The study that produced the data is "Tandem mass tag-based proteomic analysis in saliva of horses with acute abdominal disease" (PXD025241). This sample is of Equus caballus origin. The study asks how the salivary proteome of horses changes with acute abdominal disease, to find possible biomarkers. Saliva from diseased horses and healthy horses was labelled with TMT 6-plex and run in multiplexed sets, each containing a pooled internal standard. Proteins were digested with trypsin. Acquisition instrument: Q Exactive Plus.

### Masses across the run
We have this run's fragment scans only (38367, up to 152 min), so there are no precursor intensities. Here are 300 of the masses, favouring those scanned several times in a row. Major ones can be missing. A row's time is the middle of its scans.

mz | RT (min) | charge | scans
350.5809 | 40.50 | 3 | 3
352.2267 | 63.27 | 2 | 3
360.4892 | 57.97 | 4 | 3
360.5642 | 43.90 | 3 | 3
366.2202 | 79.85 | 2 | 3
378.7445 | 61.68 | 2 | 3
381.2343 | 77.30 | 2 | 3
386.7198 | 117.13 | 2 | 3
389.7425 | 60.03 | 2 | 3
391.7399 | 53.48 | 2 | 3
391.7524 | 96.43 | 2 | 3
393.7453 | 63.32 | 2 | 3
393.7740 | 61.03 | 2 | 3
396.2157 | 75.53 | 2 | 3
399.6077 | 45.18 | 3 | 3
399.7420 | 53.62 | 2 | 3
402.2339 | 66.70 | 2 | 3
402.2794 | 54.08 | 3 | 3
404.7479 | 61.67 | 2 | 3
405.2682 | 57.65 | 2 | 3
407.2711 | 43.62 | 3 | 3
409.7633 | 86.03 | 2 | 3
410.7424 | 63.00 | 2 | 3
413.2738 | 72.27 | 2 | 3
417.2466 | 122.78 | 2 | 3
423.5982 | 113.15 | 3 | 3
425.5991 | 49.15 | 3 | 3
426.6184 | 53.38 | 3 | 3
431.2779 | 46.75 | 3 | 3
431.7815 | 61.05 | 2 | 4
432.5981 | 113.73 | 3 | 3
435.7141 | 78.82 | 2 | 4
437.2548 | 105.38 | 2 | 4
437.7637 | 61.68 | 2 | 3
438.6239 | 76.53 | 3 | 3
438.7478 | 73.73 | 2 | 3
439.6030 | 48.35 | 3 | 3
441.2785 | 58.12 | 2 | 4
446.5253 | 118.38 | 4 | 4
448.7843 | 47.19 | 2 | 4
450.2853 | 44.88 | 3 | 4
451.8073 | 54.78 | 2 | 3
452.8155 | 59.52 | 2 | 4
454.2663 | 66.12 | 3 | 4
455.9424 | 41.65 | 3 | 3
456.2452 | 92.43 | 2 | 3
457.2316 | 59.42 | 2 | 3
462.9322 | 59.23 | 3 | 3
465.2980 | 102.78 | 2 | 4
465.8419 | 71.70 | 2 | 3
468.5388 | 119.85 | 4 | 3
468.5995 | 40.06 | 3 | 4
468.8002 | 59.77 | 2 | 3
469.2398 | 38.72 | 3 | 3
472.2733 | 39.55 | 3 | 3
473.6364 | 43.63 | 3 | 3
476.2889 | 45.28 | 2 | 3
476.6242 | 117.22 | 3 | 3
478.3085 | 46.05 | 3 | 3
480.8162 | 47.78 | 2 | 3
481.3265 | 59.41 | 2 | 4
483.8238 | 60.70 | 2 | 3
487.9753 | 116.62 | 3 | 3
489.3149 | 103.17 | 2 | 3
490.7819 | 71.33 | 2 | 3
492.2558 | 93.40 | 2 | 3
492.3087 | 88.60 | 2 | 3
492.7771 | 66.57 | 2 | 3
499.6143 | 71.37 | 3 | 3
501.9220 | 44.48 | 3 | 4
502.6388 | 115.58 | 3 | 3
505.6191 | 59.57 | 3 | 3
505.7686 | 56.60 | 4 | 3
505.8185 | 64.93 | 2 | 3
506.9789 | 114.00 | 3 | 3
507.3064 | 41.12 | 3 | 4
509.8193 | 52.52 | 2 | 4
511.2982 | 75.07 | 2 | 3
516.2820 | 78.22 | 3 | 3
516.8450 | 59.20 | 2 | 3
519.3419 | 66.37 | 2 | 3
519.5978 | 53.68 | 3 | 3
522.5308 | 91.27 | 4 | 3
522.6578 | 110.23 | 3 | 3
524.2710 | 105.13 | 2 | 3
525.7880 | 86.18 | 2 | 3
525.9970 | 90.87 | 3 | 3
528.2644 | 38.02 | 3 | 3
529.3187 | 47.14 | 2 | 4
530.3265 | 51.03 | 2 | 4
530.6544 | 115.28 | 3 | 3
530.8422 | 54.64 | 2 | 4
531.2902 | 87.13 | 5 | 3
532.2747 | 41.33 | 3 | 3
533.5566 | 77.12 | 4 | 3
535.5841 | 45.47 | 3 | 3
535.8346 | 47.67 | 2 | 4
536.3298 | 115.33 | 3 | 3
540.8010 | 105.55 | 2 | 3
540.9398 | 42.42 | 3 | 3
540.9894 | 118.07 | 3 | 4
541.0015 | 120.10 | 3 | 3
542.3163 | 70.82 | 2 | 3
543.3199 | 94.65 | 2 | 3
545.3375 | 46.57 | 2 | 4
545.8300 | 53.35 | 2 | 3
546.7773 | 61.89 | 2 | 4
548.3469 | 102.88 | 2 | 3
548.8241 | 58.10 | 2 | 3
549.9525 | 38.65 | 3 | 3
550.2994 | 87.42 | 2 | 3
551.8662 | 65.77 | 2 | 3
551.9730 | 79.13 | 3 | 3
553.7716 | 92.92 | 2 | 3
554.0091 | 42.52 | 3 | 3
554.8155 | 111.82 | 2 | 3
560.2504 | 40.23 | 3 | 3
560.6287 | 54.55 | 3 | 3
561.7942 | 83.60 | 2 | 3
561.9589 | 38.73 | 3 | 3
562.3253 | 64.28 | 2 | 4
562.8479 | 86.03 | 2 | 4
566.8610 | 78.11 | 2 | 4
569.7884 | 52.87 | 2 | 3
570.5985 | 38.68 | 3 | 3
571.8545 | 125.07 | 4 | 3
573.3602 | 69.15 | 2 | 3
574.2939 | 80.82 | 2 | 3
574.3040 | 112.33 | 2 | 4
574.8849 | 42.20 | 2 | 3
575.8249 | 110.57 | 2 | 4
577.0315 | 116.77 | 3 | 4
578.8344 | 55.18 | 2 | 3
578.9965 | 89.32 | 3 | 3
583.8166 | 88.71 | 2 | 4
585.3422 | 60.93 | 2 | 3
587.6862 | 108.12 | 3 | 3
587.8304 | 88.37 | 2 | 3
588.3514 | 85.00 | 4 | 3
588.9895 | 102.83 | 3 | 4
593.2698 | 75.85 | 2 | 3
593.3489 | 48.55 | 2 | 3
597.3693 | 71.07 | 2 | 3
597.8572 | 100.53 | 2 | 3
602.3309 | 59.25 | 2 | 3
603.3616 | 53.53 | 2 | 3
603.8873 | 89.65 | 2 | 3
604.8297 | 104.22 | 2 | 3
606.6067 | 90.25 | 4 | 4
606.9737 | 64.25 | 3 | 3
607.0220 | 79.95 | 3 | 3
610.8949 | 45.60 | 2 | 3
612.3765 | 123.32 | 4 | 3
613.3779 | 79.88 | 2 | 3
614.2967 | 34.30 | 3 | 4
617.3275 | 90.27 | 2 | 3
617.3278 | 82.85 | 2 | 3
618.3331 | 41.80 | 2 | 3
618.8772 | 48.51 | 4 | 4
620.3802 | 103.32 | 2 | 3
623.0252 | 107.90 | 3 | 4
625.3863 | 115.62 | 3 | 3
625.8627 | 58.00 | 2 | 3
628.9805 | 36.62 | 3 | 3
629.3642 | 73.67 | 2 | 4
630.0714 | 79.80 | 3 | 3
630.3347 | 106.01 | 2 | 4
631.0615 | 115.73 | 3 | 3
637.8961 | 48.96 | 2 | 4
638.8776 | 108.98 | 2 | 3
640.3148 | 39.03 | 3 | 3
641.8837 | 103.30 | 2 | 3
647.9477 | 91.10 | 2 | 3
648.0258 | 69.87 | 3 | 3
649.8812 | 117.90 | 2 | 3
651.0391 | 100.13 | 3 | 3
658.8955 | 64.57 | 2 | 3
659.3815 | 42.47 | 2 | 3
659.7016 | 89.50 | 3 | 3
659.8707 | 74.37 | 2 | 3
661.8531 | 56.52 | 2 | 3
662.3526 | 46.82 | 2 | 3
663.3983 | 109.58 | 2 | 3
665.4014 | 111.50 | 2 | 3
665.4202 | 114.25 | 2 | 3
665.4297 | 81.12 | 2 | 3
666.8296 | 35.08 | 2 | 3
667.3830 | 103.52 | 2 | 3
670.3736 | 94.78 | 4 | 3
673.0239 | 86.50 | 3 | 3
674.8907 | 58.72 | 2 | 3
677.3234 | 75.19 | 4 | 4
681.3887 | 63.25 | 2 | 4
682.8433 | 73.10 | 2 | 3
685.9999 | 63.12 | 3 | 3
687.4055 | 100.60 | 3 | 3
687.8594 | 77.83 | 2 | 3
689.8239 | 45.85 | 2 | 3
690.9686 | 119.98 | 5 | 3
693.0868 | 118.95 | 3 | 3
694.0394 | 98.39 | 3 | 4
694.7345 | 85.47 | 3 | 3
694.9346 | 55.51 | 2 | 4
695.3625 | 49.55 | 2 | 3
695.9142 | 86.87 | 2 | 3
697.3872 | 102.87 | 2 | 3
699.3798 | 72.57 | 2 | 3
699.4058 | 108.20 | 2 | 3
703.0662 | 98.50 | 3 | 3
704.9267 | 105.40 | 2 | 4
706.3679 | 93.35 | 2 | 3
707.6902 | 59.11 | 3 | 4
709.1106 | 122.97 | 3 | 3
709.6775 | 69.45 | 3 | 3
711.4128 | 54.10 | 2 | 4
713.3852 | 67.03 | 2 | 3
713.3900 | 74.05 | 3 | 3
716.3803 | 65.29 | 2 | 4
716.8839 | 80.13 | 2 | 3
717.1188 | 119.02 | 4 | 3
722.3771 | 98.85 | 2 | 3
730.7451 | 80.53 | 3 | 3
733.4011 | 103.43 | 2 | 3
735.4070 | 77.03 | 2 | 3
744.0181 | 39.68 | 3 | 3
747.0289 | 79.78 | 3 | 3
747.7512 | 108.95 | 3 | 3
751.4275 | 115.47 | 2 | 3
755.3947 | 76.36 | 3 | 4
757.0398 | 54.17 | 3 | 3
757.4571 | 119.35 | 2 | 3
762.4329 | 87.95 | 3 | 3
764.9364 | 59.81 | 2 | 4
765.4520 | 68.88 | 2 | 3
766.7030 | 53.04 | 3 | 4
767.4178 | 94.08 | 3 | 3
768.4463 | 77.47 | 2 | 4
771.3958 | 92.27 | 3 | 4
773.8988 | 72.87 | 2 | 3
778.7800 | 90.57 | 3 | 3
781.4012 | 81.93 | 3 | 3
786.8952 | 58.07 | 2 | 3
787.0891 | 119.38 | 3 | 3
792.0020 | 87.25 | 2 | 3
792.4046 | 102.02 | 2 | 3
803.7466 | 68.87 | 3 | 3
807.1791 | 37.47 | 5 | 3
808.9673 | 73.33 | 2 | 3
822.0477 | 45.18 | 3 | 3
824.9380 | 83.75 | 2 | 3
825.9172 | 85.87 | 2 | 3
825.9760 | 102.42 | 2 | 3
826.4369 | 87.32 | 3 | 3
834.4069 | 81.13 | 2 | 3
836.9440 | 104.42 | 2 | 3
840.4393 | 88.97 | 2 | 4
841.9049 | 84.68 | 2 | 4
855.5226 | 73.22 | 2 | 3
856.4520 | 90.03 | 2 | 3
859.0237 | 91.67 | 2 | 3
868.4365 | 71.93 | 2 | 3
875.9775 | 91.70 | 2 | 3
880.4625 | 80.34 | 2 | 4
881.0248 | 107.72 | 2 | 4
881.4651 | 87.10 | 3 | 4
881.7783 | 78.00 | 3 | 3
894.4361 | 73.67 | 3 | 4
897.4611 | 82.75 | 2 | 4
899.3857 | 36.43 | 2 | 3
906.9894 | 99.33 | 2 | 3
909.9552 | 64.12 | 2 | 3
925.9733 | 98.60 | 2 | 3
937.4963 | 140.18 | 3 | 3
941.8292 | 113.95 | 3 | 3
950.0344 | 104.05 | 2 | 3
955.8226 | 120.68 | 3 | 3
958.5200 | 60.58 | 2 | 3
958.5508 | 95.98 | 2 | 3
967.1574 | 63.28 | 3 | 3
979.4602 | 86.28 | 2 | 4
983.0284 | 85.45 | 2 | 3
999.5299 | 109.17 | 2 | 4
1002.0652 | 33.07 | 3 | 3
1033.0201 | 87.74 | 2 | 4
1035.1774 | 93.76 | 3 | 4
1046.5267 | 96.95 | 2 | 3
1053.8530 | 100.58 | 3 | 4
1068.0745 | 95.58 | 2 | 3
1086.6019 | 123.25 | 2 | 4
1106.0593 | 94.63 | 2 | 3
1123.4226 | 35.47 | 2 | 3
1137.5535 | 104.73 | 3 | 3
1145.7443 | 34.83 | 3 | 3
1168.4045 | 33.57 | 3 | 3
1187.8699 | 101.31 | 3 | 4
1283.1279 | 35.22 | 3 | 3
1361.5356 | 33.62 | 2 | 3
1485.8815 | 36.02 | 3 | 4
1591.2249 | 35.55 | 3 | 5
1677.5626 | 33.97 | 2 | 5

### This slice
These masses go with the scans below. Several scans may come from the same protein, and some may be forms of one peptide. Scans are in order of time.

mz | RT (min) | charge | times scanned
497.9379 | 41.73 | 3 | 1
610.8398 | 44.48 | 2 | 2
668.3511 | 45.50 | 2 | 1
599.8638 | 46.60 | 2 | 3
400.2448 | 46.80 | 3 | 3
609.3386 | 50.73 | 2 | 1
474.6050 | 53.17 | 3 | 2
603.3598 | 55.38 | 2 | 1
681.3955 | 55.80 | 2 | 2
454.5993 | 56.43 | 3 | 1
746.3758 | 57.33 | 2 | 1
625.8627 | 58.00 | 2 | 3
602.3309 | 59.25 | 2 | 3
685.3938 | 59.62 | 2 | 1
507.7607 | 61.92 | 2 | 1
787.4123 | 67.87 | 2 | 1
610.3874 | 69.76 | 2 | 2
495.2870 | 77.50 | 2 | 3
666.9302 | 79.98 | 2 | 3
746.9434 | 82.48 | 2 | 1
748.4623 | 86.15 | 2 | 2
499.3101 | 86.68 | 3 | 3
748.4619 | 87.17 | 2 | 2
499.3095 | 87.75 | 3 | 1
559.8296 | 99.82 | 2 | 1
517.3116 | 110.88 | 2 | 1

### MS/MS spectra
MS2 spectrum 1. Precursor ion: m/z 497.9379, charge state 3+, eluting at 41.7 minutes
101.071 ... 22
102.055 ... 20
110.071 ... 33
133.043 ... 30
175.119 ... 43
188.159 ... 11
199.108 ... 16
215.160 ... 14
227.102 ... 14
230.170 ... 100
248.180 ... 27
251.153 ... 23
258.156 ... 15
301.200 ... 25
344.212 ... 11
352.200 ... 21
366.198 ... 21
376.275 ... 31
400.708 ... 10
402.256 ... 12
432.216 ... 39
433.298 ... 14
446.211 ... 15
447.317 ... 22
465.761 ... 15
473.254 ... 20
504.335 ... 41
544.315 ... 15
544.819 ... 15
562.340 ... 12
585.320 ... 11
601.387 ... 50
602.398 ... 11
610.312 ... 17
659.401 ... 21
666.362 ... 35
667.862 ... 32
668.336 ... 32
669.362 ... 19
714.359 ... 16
Best hit: (tmt)-RDTEC(cam)PGAK(tmt) (99%)
Protein: Peptidase inhibitor 3 (PI3, F6ZRN7)
Peaks accounted for:
102.055,immonium E
133.043,immonium C(cam)
230.170,cleaved tag
251.153,b2^2
301.200,y4^2
366.198,b4^2
376.275,y1
446.211,b5^2
447.317,y2
504.335,y3
585.320,b3-NH3
601.387,y4
714.359,b4-NH3

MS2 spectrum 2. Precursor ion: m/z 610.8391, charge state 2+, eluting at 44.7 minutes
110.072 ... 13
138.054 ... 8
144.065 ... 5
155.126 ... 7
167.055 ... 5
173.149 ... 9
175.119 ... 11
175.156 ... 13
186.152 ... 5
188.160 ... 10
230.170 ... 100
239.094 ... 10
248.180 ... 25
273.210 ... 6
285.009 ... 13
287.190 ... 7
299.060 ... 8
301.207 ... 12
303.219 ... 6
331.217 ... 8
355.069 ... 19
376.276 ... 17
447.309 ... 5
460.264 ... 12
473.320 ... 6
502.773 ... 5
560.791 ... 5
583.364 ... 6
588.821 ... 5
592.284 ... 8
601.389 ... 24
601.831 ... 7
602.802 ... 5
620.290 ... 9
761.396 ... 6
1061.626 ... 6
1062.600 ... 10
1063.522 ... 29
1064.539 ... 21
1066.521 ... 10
Against scan 1, this peptide measures about 271.13 Da lighter. The peaks in common include scan 1's y1, y2 and y4.
Best hit: (tmt)-TEC(cam)PGAK(tmt) (98%)
Protein: Peptidase inhibitor 3 (PI3, F6ZRN7)
Peaks accounted for:
230.170,cleaved tag
303.219,a1
331.217,b1
376.276,y1
447.309,y2
460.264,b2
601.389,y4
601.831,precursor-H2O^2
620.290,b3

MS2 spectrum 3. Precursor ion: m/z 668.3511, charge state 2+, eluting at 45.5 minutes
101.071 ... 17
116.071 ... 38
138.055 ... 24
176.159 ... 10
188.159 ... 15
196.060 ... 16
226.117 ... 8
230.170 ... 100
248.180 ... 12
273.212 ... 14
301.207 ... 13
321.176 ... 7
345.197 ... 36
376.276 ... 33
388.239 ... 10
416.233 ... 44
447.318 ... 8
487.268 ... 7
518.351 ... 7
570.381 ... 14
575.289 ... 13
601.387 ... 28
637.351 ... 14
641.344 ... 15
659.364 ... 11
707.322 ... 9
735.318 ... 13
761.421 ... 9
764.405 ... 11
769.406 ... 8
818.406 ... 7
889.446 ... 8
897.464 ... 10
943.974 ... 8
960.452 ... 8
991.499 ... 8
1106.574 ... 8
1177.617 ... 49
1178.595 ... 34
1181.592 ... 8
Against scan 2, this peptide measures about 115.02 Da heavier. The peaks in common include scan 2's y1, y2 and y4. Shifted by that mass: that scan's b2 to 575.289 (b3 here), b3 to 735.318 (b4 here).
Best hit: (tmt)-DTEC(cam)PGAK(tmt) (99%)
Protein: Peptidase inhibitor 3 (PI3, F6ZRN7)
Peaks accounted for:
226.117,internal PGA
230.170,cleaved tag
345.197,b1
376.276,y1
447.318,y2
575.289,b3
601.387,y4
707.322,a4
735.318,b4
761.421,y5
991.499,y7

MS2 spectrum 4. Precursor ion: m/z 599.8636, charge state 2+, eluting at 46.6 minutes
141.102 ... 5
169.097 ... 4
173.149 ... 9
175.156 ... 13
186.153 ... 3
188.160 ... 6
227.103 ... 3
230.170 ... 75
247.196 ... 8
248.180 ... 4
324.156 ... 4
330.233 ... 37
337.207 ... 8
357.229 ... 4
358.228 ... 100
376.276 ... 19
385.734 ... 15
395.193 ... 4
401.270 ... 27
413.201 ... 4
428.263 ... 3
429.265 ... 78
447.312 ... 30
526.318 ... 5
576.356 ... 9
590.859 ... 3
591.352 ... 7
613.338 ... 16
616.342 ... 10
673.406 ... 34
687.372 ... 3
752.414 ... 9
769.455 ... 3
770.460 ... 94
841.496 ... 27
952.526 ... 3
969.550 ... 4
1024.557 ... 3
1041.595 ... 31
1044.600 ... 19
Best hit: (tmt)-QAPPEAK(tmt) (99%)
Protein: Secretoglobin family 1A member 1 (LOC102150542, A0A3Q2HLK8)
Peaks accounted for:
141.102,internal AP-CO
169.097,internal AP
227.103,internal PE
230.170,cleaved tag
324.156,internal PPE
330.233,a1
337.207,y4^2
358.228,b1
376.276,y1
385.734,y5^2
395.193,internal APPE
401.270,a2
429.265,b2
447.312,y2
526.318,b3
576.356,y3
590.859,precursor-H2O^2
591.352,precursor-NH3^2
673.406,y4
752.414,b5
770.460,y5
841.496,y6

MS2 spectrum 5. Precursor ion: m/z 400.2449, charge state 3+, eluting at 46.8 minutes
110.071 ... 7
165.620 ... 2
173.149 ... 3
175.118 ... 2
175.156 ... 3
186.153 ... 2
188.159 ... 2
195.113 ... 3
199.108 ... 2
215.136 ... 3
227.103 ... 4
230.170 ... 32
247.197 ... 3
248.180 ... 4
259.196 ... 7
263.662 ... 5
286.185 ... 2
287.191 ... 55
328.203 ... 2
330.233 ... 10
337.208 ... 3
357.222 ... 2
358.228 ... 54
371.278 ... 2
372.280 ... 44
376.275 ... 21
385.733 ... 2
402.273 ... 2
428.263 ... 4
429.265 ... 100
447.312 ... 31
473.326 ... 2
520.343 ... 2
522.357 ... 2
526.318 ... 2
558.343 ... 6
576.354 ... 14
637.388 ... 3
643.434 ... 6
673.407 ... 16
The same neutral mass as scan 4, at another charge and at about the same time. Shared peaks include scan 4's b2, b3, y1, y2, y3, y4, y4^2 and y5^2.
Best hit: (tmt)-QAPPEAK(tmt) (99%)
Protein: Secretoglobin family 1A member 1 (LOC102150542, A0A3Q2HLK8)
Peaks accounted for:
195.113,internal PP
199.108,internal PE-CO
227.103,internal PE
230.170,cleaved tag
328.203,y4-H2O^2
330.233,a1
337.208,y4^2
358.228,b1
376.275,y1
385.733,y5^2
429.265,b2
447.312,y2
526.318,b3
558.343,y3-H2O
576.354,y3
673.407,y4

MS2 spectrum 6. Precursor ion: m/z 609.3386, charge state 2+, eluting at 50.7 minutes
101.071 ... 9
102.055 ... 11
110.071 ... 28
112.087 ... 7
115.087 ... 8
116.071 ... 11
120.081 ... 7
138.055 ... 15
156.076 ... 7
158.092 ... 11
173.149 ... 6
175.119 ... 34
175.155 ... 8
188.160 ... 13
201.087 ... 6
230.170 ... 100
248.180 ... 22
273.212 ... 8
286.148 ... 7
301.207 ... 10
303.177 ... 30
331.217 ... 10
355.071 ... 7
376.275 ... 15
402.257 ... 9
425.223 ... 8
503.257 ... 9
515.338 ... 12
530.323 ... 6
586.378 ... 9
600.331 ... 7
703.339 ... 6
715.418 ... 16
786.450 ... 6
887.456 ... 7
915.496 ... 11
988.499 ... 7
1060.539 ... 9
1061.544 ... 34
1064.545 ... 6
Best hit: (tmt)-TAIAEAEQR (99%)
Peaks accounted for:
101.071,immonium Q
102.055,immonium E
112.087,immonium R-NH3
158.092,y1-NH3
175.119,y1
230.170,cleaved tag
286.148,y2-NH3
303.177,y2
331.217,b1
402.257,b2
503.257,y4
515.338,b3
586.378,b4
600.331,precursor-H2O^2
703.339,y6
715.418,b5
786.450,b6
887.456,y8
915.496,b7

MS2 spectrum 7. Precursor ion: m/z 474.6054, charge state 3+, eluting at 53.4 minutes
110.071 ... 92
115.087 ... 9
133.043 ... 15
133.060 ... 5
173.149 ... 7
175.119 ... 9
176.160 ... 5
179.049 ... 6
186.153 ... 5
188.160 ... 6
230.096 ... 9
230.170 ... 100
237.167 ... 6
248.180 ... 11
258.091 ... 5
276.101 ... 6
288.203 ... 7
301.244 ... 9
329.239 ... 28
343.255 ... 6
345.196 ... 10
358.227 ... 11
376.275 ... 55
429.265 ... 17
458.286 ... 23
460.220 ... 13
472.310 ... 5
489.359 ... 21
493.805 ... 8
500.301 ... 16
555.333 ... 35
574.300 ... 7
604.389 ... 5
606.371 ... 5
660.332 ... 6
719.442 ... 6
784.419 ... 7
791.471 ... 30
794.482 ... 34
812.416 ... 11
Best hit: (tmt)-VPEPC(cam)HPK(tmt) (98%)
Protein: Uncharacterized protein (F7DIE1)
Peaks accounted for:
110.071,immonium H
133.043,immonium C(cam)
230.170,cleaved tag
237.167,y2^2
301.244,a1
329.239,b1
376.275,y1
555.333,b3
784.419,a5
812.416,b5

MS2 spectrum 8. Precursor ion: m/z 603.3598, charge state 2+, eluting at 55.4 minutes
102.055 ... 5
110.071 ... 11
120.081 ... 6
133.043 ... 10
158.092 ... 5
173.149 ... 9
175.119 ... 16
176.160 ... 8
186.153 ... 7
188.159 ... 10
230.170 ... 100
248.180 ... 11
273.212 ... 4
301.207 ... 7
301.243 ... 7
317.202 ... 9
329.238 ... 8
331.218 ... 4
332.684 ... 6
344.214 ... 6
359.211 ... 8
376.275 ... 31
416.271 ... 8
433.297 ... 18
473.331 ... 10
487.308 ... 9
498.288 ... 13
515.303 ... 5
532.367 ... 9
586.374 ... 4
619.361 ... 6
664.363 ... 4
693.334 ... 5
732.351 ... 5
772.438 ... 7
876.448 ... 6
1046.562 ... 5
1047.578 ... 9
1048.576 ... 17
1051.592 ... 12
Best hit: no confident match

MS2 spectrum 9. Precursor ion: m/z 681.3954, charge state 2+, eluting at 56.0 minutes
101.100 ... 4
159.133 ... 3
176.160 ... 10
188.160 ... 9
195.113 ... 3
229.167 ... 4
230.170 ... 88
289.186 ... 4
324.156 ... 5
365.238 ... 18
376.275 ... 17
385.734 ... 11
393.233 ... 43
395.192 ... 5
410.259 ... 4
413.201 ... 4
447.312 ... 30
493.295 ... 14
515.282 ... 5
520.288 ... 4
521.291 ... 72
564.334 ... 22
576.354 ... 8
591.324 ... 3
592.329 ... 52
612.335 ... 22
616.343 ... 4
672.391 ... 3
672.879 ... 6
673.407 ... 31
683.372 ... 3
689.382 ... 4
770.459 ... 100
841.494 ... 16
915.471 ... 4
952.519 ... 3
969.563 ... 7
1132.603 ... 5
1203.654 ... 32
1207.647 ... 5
Compared with scan 5, this peptide measures about 163.06 Da heavier. Recurring here: that scan's y1, y2, y3, y4 and y5^2. Moved by the same mass: that scan's b1 to 521.291 (b2 here), b2 to 592.329 (b3 here), b3 to 689.382 (b4 here).
Best hit: (tmt)-YQAPPEAK(tmt) (99%)
Protein: Secretoglobin family 1A member 1 (LOC102150542, A0A3Q2HLK8)
Peaks accounted for:
195.113,internal PP
230.170,cleaved tag
324.156,internal PPE
365.238,a1
376.275,y1
385.734,y5^2
393.233,b1
395.192,internal APPE
447.312,y2
493.295,a2
521.291,b2
564.334,a3
576.354,y3
592.329,b3
672.391,precursor-H2O^2
672.879,precursor-NH3^2
673.407,y4
689.382,b4
770.459,y5
841.494,y6
915.471,b6
969.563,y7

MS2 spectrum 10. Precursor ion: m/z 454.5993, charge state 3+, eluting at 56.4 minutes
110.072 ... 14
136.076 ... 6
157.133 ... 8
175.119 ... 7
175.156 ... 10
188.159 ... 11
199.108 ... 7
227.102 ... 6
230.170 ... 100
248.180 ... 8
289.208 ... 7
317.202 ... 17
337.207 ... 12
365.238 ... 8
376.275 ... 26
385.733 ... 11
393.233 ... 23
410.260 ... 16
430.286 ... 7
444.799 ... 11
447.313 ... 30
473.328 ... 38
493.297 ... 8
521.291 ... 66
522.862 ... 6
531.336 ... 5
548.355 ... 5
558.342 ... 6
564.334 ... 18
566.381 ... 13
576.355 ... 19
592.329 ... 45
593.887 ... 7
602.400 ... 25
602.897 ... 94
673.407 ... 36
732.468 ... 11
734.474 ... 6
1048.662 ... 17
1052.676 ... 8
The same neutral mass as scan 9, at another charge and at about the same time. Shared peaks include that scan's b1, b2, b3, y1, y2, y3, y4 and y5^2.
Best hit: (tmt)-YQAPPEAK(tmt) (99%)
Protein: Secretoglobin family 1A member 1 (LOC102150542, A0A3Q2HLK8)
Peaks accounted for:
136.076,immonium Y
199.108,internal PE-CO
227.102,internal PE
230.170,cleaved tag
337.207,y4^2
365.238,a1
376.275,y1
385.733,y5^2
393.233,b1
430.286,y2-NH3
447.313,y2
493.297,a2
521.291,b2
558.342,y3-H2O
564.334,a3
576.355,y3
592.329,b3
673.407,y4

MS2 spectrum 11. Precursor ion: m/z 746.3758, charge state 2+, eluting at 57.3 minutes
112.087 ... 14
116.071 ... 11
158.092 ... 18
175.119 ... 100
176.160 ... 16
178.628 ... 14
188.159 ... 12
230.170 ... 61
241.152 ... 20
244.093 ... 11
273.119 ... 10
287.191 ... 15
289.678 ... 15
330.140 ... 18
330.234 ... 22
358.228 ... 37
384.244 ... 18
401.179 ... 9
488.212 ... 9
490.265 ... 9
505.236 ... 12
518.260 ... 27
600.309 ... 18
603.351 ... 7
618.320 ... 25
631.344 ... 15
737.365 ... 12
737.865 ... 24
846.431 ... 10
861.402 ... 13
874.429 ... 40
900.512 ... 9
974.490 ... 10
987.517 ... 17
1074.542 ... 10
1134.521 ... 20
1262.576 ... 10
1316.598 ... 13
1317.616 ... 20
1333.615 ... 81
Best hit: (tmt)-QC(cam)INEISAGDR (99%)
Protein: Secretoglobin family 1A member 1 (LOC102150542, A0A3Q2HLK8)
Peaks accounted for:
112.087,immonium R-NH3
158.092,y1-NH3
175.119,y1
230.170,cleaved tag
244.093,internal NE
273.119,y2-NH3
330.140,y3-NH3
330.234,a1
358.228,b1
401.179,y4-NH3
488.212,y5-NH3
490.265,a2
505.236,y5
518.260,b2
600.309,y6-H2O
603.351,a3
618.320,y6
631.344,b3
737.365,precursor-H2O^2
737.865,precursor-NH3^2
846.431,a5
861.402,y8
874.429,b5
974.490,y9
987.517,b6
1074.542,b7
1134.521,y10
1317.616,b10

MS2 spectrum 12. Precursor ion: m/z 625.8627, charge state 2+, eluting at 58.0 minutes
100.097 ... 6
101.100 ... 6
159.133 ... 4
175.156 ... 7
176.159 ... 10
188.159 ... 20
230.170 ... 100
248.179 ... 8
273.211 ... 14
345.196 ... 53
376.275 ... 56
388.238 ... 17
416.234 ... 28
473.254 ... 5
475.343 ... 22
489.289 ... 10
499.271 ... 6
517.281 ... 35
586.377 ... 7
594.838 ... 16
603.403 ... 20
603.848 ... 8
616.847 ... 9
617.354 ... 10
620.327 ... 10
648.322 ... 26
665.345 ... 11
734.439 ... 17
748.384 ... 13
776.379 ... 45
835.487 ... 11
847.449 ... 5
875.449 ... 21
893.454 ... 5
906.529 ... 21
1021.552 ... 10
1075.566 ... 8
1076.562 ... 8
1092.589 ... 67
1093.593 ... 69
Best hit: (tmt)-DATMQVK(tmt) (99%)
Protein: Secretoglobin family 1A member 1 (LOC102150542, A0A3Q2HLK8)
Peaks accounted for:
230.170,cleaved tag
345.196,b1
376.275,y1
388.238,a2
416.234,b2
475.343,y2
489.289,a3
499.271,b3-H2O
517.281,b3
586.377,y3-NH3
603.403,y3
617.354,precursor-NH3^2
620.327,a4
648.322,b4
734.439,y4
748.384,a5
776.379,b5
835.487,y5
847.449,a6
875.449,b6
906.529,y6

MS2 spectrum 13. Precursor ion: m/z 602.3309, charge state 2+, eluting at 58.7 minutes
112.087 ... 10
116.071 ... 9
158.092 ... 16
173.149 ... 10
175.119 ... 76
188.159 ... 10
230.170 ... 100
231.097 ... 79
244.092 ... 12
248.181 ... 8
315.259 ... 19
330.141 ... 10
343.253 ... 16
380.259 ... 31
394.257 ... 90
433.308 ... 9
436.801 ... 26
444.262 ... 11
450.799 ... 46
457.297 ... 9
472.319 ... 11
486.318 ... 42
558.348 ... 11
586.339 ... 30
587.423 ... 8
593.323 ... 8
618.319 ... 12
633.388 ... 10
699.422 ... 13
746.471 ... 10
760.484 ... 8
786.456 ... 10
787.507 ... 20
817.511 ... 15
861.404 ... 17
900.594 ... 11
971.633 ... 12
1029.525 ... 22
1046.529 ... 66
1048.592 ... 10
Compared with scan 11, the neutral mass is about 288.09 Da lighter. The peaks in common include scan 11's y1, y6 and y8. Moved by the same mass: that scan's b3 to 343.253 (b1 here), b5 to 586.339 (b3 here), b6 to 699.422 (b4 here), b7 to 786.456 (b5 here).
Best hit: (tmt)-INEISAGDR (99%)
Protein: Secretoglobin family 1A member 1 (LOC102150542, A0A3Q2HLK8)
Peaks accounted for:
112.087,immonium R-NH3
158.092,y1-NH3
175.119,y1
230.170,cleaved tag
244.092,internal AGD
315.259,a1
330.141,y3-NH3
343.253,b1
457.297,b2
558.348,a3
586.339,b3
593.323,precursor-H2O^2
618.319,y6
699.422,b4
786.456,b5
861.404,y8

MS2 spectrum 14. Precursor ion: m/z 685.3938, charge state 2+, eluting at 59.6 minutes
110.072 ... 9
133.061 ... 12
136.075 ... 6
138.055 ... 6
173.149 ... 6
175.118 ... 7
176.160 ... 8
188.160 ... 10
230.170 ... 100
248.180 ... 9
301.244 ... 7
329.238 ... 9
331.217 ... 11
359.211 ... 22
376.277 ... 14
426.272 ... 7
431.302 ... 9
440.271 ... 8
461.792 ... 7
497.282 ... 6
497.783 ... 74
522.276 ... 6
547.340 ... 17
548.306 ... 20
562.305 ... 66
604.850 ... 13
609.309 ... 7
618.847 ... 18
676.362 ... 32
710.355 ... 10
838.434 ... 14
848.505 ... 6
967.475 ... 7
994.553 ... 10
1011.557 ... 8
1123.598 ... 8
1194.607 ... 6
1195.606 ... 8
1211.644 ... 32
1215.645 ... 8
Best hit: (tmt)-EYSTIGNK(tmt) (99%)
Protein: Lipocalin/cytosolic fatty-acid binding domain-containing protein (LOC100050100, A0A9L0RPN5)
Peaks accounted for:
136.075,immonium Y
230.170,cleaved tag
331.217,a1
359.211,b1
376.277,y1
497.282,y7-H2O^2
522.276,b2
547.340,y3
609.309,b3
710.355,b4
848.505,y6

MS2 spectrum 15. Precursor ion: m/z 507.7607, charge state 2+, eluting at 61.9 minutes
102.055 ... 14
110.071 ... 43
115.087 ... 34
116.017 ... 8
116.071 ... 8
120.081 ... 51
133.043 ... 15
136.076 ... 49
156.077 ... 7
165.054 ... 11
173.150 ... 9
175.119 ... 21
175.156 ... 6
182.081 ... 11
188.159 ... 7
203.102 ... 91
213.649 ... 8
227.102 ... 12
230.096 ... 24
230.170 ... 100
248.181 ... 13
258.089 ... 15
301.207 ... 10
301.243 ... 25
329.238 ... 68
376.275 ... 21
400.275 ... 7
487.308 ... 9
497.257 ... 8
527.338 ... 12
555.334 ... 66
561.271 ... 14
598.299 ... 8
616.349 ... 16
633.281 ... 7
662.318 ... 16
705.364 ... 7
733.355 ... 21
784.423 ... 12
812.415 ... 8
Best hit: (tmt)-VPEPC(cam)PS (75%)
Protein: Uncharacterized protein (F7DIE1), if the peptide is right
Peaks accounted for:
102.055,immonium E
133.043,immonium C(cam)
203.102,y2
230.170,cleaved tag
301.243,a1
329.238,b1
527.338,a3
555.334,b3
784.423,a5
812.415,b5

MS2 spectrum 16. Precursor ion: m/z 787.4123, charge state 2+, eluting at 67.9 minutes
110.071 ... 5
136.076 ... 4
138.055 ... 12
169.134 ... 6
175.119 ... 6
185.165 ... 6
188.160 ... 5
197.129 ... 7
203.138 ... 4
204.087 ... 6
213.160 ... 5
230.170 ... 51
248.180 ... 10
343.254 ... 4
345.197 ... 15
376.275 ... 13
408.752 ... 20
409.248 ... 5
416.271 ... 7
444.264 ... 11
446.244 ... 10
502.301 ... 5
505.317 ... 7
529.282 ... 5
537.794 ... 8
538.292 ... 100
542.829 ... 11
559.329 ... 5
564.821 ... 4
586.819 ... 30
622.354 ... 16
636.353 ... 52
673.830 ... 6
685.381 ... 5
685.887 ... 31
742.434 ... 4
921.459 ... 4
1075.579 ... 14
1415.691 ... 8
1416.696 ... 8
Best hit: (tmt)-SEIMYTDEK(tmt) (55%)
Protein: Lipocalin/cytosolic fatty-acid binding domain-containing protein (LOC100050100, A0A9L0RPN5), if the peptide is right
Peaks accounted for:
136.076,immonium Y
230.170,cleaved tag
376.275,y1
446.244,b2
505.317,y2
559.329,b3

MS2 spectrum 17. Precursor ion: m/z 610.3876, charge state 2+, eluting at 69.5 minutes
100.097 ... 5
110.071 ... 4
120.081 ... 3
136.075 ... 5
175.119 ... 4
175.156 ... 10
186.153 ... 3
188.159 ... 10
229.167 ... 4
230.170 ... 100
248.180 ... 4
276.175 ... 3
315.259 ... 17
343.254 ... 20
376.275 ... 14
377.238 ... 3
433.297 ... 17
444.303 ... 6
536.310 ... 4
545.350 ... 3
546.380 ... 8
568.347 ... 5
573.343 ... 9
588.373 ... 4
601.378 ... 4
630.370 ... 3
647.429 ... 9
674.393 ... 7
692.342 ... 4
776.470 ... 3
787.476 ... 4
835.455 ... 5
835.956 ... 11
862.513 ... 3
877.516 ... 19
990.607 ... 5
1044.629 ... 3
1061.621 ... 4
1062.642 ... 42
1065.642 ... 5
Best hit: (tmt)-ITETLGK(tmt) (99%)
Protein: Secretoglobin family 1A member 1 (LOC102150542, A0A3Q2HLK8)
Peaks accounted for:
230.170,cleaved tag
315.259,a1
343.254,b1
376.275,y1
433.297,y2
444.303,b2
545.350,a3
546.380,y3
573.343,b3
601.378,precursor-H2O^2
647.429,y4
674.393,b4
776.470,y5
787.476,b5
877.516,y6

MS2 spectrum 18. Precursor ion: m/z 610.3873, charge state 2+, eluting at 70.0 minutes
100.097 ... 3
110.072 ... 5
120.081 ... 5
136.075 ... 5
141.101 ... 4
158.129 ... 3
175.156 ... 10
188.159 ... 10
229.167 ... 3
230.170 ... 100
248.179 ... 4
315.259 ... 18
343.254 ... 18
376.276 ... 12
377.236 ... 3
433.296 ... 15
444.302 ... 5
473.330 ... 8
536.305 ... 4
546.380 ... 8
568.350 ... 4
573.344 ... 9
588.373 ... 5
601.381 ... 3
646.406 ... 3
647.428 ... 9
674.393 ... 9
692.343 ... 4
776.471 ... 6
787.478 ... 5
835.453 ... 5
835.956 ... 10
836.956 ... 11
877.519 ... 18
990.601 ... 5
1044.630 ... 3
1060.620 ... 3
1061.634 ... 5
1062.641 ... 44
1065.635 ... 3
Same precursor as scan 17. Recurring here: that scan's b4, b5, y1, y2, y3, y4, y5 and y6.
Best hit: (tmt)-ITETLGK(tmt) (99%)
Protein: Secretoglobin family 1A member 1 (LOC102150542, A0A3Q2HLK8)
Peaks accounted for:
230.170,cleaved tag
315.259,a1
343.254,b1
376.276,y1
433.296,y2
444.302,b2
546.380,y3
573.344,b3
601.381,precursor-H2O^2
647.428,y4
674.393,b4
776.471,y5
787.478,b5
877.519,y6

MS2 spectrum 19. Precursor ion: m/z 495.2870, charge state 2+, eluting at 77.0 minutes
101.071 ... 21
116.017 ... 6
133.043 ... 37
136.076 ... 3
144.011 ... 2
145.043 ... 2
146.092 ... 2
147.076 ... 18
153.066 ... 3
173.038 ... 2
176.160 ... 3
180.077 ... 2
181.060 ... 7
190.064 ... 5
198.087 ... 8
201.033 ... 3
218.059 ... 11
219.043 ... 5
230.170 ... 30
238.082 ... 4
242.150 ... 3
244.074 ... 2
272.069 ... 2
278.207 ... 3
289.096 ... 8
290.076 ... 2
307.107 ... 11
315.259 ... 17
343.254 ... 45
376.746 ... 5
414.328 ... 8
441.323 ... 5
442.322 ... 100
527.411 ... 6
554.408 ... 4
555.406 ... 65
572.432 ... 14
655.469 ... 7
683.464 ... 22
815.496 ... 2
Best hit: (tmt)-IVLQC(cam)GA (95%)
Protein: Secretoglobin family 1A member 1 (LOC102150542, A0A3Q2HLK8)
Peaks accounted for:
101.071,immonium Q
133.043,immonium C(cam)
147.076,y2
190.064,internal C(cam)G-CO
218.059,internal C(cam)G
230.170,cleaved tag
242.150,internal LQ
289.096,y3-H2O
307.107,y3
315.259,a1
343.254,b1
414.328,a2
442.322,b2
527.411,a3
555.406,b3
655.469,a4
683.464,b4

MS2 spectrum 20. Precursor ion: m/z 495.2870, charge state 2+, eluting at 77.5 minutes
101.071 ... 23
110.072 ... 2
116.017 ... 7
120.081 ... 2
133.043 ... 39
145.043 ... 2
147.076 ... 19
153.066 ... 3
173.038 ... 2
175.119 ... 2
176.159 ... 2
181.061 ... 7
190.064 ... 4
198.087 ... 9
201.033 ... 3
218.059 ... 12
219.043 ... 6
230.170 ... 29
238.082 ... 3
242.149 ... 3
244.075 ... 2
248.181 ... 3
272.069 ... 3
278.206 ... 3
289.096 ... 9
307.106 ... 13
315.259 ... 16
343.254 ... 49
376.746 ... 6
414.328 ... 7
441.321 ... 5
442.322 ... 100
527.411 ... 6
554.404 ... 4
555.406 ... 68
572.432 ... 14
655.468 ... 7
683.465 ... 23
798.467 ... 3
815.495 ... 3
Same precursor as scan 19. Recurring here: that scan's b1, b2, b3, b4, y2 and y3.
Best hit: (tmt)-IVLQC(cam)GA (90%)
Protein: Secretoglobin family 1A member 1 (LOC102150542, A0A3Q2HLK8)
Peaks accounted for:
101.071,immonium Q
133.043,immonium C(cam)
147.076,y2
190.064,internal C(cam)G-CO
218.059,internal C(cam)G
230.170,cleaved tag
242.149,internal LQ
289.096,y3-H2O
307.106,y3
315.259,a1
343.254,b1
414.328,a2
442.322,b2
527.411,a3
555.406,b3
655.468,a4
683.465,b4

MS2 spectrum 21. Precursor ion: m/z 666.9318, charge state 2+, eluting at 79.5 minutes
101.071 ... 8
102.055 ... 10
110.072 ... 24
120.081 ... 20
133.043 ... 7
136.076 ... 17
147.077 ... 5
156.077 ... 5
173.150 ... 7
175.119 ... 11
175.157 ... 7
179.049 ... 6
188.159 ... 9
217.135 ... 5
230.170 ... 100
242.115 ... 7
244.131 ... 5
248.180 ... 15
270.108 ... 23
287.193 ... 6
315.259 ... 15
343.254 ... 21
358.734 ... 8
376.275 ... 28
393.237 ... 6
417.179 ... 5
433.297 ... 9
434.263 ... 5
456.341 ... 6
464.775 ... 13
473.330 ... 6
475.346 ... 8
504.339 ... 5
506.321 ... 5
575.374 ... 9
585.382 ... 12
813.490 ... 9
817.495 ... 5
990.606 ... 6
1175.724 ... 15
Relative to scan 17, this peptide measures about 113.09 Da heavier. The peaks in common include that scan's b1, y1 and y2. Shifted by that mass: scan 17's y6 to 990.606 (y7 here).
Best hit: (tmt)-IITETLGK(tmt) (98%)
Protein: Secretoglobin family 1A member 1 (LOC102150542, A0A3Q2HLK8)
Peaks accounted for:
102.055,immonium E
230.170,cleaved tag
315.259,a1
343.254,b1
376.275,y1
433.297,y2
456.341,b2
990.606,y7

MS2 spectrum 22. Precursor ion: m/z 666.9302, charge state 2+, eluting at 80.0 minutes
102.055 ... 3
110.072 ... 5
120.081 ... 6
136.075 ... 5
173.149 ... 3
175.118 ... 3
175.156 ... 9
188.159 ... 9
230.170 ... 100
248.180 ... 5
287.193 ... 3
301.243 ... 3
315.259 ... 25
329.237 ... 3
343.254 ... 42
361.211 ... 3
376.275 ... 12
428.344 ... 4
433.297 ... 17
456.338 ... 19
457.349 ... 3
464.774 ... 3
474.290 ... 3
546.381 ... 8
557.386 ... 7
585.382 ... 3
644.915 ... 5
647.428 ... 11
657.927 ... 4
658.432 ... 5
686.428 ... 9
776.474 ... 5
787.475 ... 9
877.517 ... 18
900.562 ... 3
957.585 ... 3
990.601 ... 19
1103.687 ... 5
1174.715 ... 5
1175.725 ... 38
The same precursor as scan 21. Recurring here: that scan's b1, b2, y1, y2 and y7.
Best hit: (tmt)-IITETLGK(tmt) (99%)
Protein: Secretoglobin family 1A member 1 (LOC102150542, A0A3Q2HLK8)
Peaks accounted for:
102.055,immonium E
230.170,cleaved tag
315.259,a1
343.254,b1
376.275,y1
428.344,a2
433.297,y2
456.338,b2
546.381,y3
557.386,b3
647.428,y4
657.927,precursor-H2O^2
658.432,a4
686.428,b4
776.474,y5
787.475,b5
877.517,y6
900.562,b6
957.585,b7
990.601,y7

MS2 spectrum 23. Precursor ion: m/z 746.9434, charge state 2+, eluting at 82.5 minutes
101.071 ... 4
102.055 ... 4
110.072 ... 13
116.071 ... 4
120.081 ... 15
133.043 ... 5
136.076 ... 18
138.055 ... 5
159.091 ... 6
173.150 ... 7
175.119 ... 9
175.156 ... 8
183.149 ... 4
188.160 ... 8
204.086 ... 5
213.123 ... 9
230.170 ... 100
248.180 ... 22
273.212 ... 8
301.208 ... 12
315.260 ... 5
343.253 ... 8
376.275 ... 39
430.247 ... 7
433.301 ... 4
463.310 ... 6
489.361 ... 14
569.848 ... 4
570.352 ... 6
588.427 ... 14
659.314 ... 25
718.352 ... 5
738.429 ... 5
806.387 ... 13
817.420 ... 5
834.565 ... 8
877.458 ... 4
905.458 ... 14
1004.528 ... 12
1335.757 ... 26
Best hit: (tmt)-AENDFVVLK(tmt) (99%)
Peaks accounted for:
102.055,immonium E
120.081,immonium F
230.170,cleaved tag
273.212,a1
301.208,b1
376.275,y1
430.247,b2
489.361,y2
588.427,y3
659.314,b4
738.429,precursor-NH3^2
806.387,b5
834.565,y5
877.458,a6
905.458,b6
1004.528,b7

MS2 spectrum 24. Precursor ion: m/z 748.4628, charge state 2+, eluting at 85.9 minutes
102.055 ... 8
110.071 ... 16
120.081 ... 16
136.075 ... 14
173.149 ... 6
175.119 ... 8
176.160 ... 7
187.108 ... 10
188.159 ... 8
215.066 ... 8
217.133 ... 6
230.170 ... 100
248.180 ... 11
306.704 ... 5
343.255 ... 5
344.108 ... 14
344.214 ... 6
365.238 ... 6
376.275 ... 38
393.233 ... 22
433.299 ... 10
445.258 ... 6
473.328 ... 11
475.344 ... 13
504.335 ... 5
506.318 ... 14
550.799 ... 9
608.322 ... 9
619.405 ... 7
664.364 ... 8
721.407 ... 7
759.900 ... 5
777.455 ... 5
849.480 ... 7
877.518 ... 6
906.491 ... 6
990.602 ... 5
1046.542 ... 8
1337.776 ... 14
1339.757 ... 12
Relative to scan 21, the neutral mass is about 163.06 Da heavier. Shared peaks include scan 21's y1, y2 and y7. Shifted by that mass: that scan's b1 to 506.318 (b2 here), b2 to 619.405 (b3 here).
Best hit: (tmt)-YIITETLGK(tmt) (99%)
Protein: Secretoglobin family 1A member 1 (LOC102150542, A0A3Q2HLK8)
Peaks accounted for:
102.055,immonium E
136.075,immonium Y
230.170,cleaved tag
365.238,a1
376.275,y1
393.233,b1
433.299,y2
506.318,b2
619.405,b3
877.518,y6
990.602,y7

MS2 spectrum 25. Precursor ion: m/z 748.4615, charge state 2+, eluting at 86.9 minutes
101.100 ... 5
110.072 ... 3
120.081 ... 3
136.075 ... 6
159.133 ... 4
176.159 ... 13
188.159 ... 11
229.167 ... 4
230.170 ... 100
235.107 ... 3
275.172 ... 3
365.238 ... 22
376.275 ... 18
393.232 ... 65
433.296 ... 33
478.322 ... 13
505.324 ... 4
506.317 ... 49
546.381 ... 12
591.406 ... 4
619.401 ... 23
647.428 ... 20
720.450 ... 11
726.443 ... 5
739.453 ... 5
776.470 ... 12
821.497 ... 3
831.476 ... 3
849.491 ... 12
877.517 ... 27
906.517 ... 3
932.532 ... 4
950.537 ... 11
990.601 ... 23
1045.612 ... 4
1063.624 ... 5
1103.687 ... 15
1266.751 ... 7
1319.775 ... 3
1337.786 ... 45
The same precursor as scan 24. Recurring here: scan 24's b1, b2, b3, y1, y2, y6 and y7.
Best hit: (tmt)-YIITETLGK(tmt) (99%)
Protein: Secretoglobin family 1A member 1 (LOC102150542, A0A3Q2HLK8)
Peaks accounted for:
136.075,immonium Y
230.170,cleaved tag
365.238,a1
376.275,y1
393.232,b1
433.296,y2
478.322,a2
506.317,b2
546.381,y3
591.406,a3
619.401,b3
647.428,y4
720.450,b4
739.453,precursor-H2O^2
776.470,y5
821.497,a5
831.476,b5-H2O
849.491,b5
877.517,y6
932.532,b6-H2O
950.537,b6
990.601,y7
1045.612,b7-H2O
1063.624,b7
1103.687,y8

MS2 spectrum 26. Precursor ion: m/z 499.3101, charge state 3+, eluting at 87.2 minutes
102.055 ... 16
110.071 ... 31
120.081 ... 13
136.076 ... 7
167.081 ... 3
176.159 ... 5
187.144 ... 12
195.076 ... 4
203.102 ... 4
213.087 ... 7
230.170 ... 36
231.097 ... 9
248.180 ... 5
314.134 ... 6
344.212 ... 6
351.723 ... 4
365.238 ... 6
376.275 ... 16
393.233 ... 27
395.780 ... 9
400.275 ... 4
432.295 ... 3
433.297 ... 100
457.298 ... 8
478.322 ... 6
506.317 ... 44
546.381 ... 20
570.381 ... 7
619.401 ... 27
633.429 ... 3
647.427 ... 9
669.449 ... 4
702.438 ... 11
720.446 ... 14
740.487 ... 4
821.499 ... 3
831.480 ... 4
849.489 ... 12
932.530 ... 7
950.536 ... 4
Same neutral mass as scan 25, in a different charge state and at about the same time. Shared peaks include that scan's b3, b4, b5, b6, y1, y2, y3 and y4.
Best hit: (tmt)-YIITETLGK(tmt) (99%)
Protein: Secretoglobin family 1A member 1 (LOC102150542, A0A3Q2HLK8)
Peaks accounted for:
102.055,immonium E
136.076,immonium Y
203.102,internal TE-CO
213.087,internal TE-H2O
230.170,cleaved tag
231.097,internal TE
365.238,a1
376.275,y1
393.233,b1
433.297,y2
478.322,a2
506.317,b2
546.381,y3
619.401,b3
647.427,y4
702.438,b4-H2O
720.446,b4
821.499,a5
831.480,b5-H2O
849.489,b5
932.530,b6-H2O
950.536,b6

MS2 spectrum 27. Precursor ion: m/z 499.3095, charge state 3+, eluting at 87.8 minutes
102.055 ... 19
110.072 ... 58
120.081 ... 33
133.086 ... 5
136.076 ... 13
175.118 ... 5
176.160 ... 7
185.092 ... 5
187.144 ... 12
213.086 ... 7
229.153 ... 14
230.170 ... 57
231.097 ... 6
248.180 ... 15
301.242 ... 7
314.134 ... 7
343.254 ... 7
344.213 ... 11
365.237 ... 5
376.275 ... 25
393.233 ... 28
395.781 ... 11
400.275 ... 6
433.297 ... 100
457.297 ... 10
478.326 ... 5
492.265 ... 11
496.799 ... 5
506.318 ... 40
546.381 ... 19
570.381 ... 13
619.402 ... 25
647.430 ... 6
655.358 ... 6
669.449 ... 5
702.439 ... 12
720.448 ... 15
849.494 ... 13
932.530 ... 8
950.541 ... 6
The same neutral mass as scan 25, at another charge. The peaks in common include that scan's b3, b4, b5, b6, y1, y2, y3 and y4.
Best hit: (tmt)-YIITETLGK(tmt) (99%)
Protein: Secretoglobin family 1A member 1 (LOC102150542, A0A3Q2HLK8)
Peaks accounted for:
102.055,immonium E
136.076,immonium Y
213.086,internal TE-H2O
230.170,cleaved tag
231.097,internal TE
365.237,a1
376.275,y1
393.233,b1
433.297,y2
478.326,a2
506.318,b2
546.381,y3
619.402,b3
647.430,y4
702.439,b4-H2O
720.448,b4
849.494,b5
932.530,b6-H2O
950.541,b6

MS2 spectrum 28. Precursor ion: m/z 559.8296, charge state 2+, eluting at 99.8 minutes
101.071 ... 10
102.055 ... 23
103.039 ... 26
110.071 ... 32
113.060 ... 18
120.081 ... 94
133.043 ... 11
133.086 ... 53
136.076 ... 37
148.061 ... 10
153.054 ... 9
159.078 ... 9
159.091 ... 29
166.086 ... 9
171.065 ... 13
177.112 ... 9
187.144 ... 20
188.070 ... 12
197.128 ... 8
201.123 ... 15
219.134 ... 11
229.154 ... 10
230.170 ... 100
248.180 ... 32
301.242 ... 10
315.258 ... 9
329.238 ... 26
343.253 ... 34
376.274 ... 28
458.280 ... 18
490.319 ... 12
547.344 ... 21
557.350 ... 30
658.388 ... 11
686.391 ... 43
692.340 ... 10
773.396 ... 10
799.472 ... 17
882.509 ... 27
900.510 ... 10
Best hit: (tmt)-VLDELTLS (98%)
Peaks accounted for:
102.055,immonium E
201.123,y2-H2O
219.134,y2
230.170,cleaved tag
301.242,a1
329.238,b1
557.350,b3
686.391,b4
799.472,b5
882.509,b6-H2O
900.510,b6

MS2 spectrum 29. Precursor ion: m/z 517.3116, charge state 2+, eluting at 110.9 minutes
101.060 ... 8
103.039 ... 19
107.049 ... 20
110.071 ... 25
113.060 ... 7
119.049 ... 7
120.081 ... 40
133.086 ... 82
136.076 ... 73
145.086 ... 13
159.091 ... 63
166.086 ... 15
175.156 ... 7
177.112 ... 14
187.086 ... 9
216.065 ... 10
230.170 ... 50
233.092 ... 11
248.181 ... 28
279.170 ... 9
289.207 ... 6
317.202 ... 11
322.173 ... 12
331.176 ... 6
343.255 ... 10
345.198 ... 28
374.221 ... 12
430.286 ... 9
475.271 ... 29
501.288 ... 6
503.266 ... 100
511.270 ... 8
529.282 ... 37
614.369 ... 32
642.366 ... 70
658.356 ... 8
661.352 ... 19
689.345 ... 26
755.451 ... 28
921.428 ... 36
Best hit: (tmt)-DPSIILF (98%)
Protein: Lipocalin/cytosolic fatty-acid binding domain-containing protein (LOC100050100, A0A9L0RPN5)
Peaks accounted for:
120.081,immonium F
166.086,y1
230.170,cleaved tag
279.170,y2
317.202,a1
345.198,b1
501.288,a3
511.270,b3-H2O
529.282,b3
614.369,a4
642.366,b4
755.451,b5

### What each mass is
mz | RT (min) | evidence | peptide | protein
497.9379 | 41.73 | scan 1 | (tmt)-RDTEC(cam)PGAK(tmt) | PI3
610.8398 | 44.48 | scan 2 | (tmt)-TEC(cam)PGAK(tmt) | PI3
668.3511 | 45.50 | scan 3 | (tmt)-DTEC(cam)PGAK(tmt) | PI3
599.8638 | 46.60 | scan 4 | (tmt)-QAPPEAK(tmt) | Secretoglobin family 1A member 1 (A0A3Q2HLK8)
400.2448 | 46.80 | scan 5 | (tmt)-QAPPEAK(tmt) | Secretoglobin family 1A member 1 (A0A3Q2HLK8)
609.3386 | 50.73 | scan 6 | (tmt)-TAIAEAEQR | -
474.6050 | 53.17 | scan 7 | (tmt)-VPEPC(cam)HPK(tmt) | Uncharacterized protein (F7DIE1)
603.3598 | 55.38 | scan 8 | unknown | -
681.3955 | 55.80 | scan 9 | (tmt)-YQAPPEAK(tmt) | Secretoglobin family 1A member 1 (A0A3Q2HLK8)
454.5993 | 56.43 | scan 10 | (tmt)-YQAPPEAK(tmt) | Secretoglobin family 1A member 1 (A0A3Q2HLK8)
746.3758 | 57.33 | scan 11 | (tmt)-QC(cam)INEISAGDR | Secretoglobin family 1A member 1 (A0A3Q2HLK8)
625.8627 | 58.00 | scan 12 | (tmt)-DATMQVK(tmt) | Secretoglobin family 1A member 1 (A0A3Q2HLK8)
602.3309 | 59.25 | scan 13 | (tmt)-INEISAGDR | Secretoglobin family 1A member 1 (A0A3Q2HLK8)
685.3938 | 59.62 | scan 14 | (tmt)-EYSTIGNK(tmt) | Lipocalin/cytosolic fatty-acid binding domain-containing protein (A0A9L0RPN5)
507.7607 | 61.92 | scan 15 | (tmt)-VPEPC(cam)PS (uncertain) | Uncharacterized protein (F7DIE1), if the peptide is right
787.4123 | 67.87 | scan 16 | (tmt)-SEIMYTDEK(tmt) (uncertain) | Lipocalin/cytosolic fatty-acid binding domain-containing protein (A0A9L0RPN5), if the peptide is right
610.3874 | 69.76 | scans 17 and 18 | (tmt)-ITETLGK(tmt) | Secretoglobin family 1A member 1 (A0A3Q2HLK8)
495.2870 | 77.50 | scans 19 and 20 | (tmt)-IVLQC(cam)GA | Secretoglobin family 1A member 1 (A0A3Q2HLK8)
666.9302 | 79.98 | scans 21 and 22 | (tmt)-IITETLGK(tmt) | Secretoglobin family 1A member 1 (A0A3Q2HLK8)
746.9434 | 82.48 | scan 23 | (tmt)-AENDFVVLK(tmt) | -
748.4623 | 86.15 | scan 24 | (tmt)-YIITETLGK(tmt) | Secretoglobin family 1A member 1 (A0A3Q2HLK8)
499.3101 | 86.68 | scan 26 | (tmt)-YIITETLGK(tmt) | Secretoglobin family 1A member 1 (A0A3Q2HLK8)
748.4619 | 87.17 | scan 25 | (tmt)-YIITETLGK(tmt) | Secretoglobin family 1A member 1 (A0A3Q2HLK8)
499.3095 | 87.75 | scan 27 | (tmt)-YIITETLGK(tmt) | Secretoglobin family 1A member 1 (A0A3Q2HLK8)
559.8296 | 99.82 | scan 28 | (tmt)-VLDELTLS | -
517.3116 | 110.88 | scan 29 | (tmt)-DPSIILF | Lipocalin/cytosolic fatty-acid binding domain-containing protein (A0A9L0RPN5)

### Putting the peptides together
- Scans 1, 2 and 3: 3 peptides of Peptidase inhibitor 3 (PI3, F6ZRN7). These scans cover residues 94-102 of its 117 residues.
- Scans 4, 5, 9, 10, 11, 12, 13, 17, 18, 19, 20, 21, 22, 24, 25, 26 and 27: 9 peptides of Secretoglobin family 1A member 1 (LOC102150542, A0A3Q2HLK8). These scans cover residues 49-90 of its 90 residues.
- Scans 14 and 29: 2 peptides of Lipocalin/cytosolic fatty-acid binding domain-containing protein (LOC100050100, A0A9L0RPN5). These scans cover residues 82-89 and 124-130 of its 201 residues. Scan 16 may belong here too.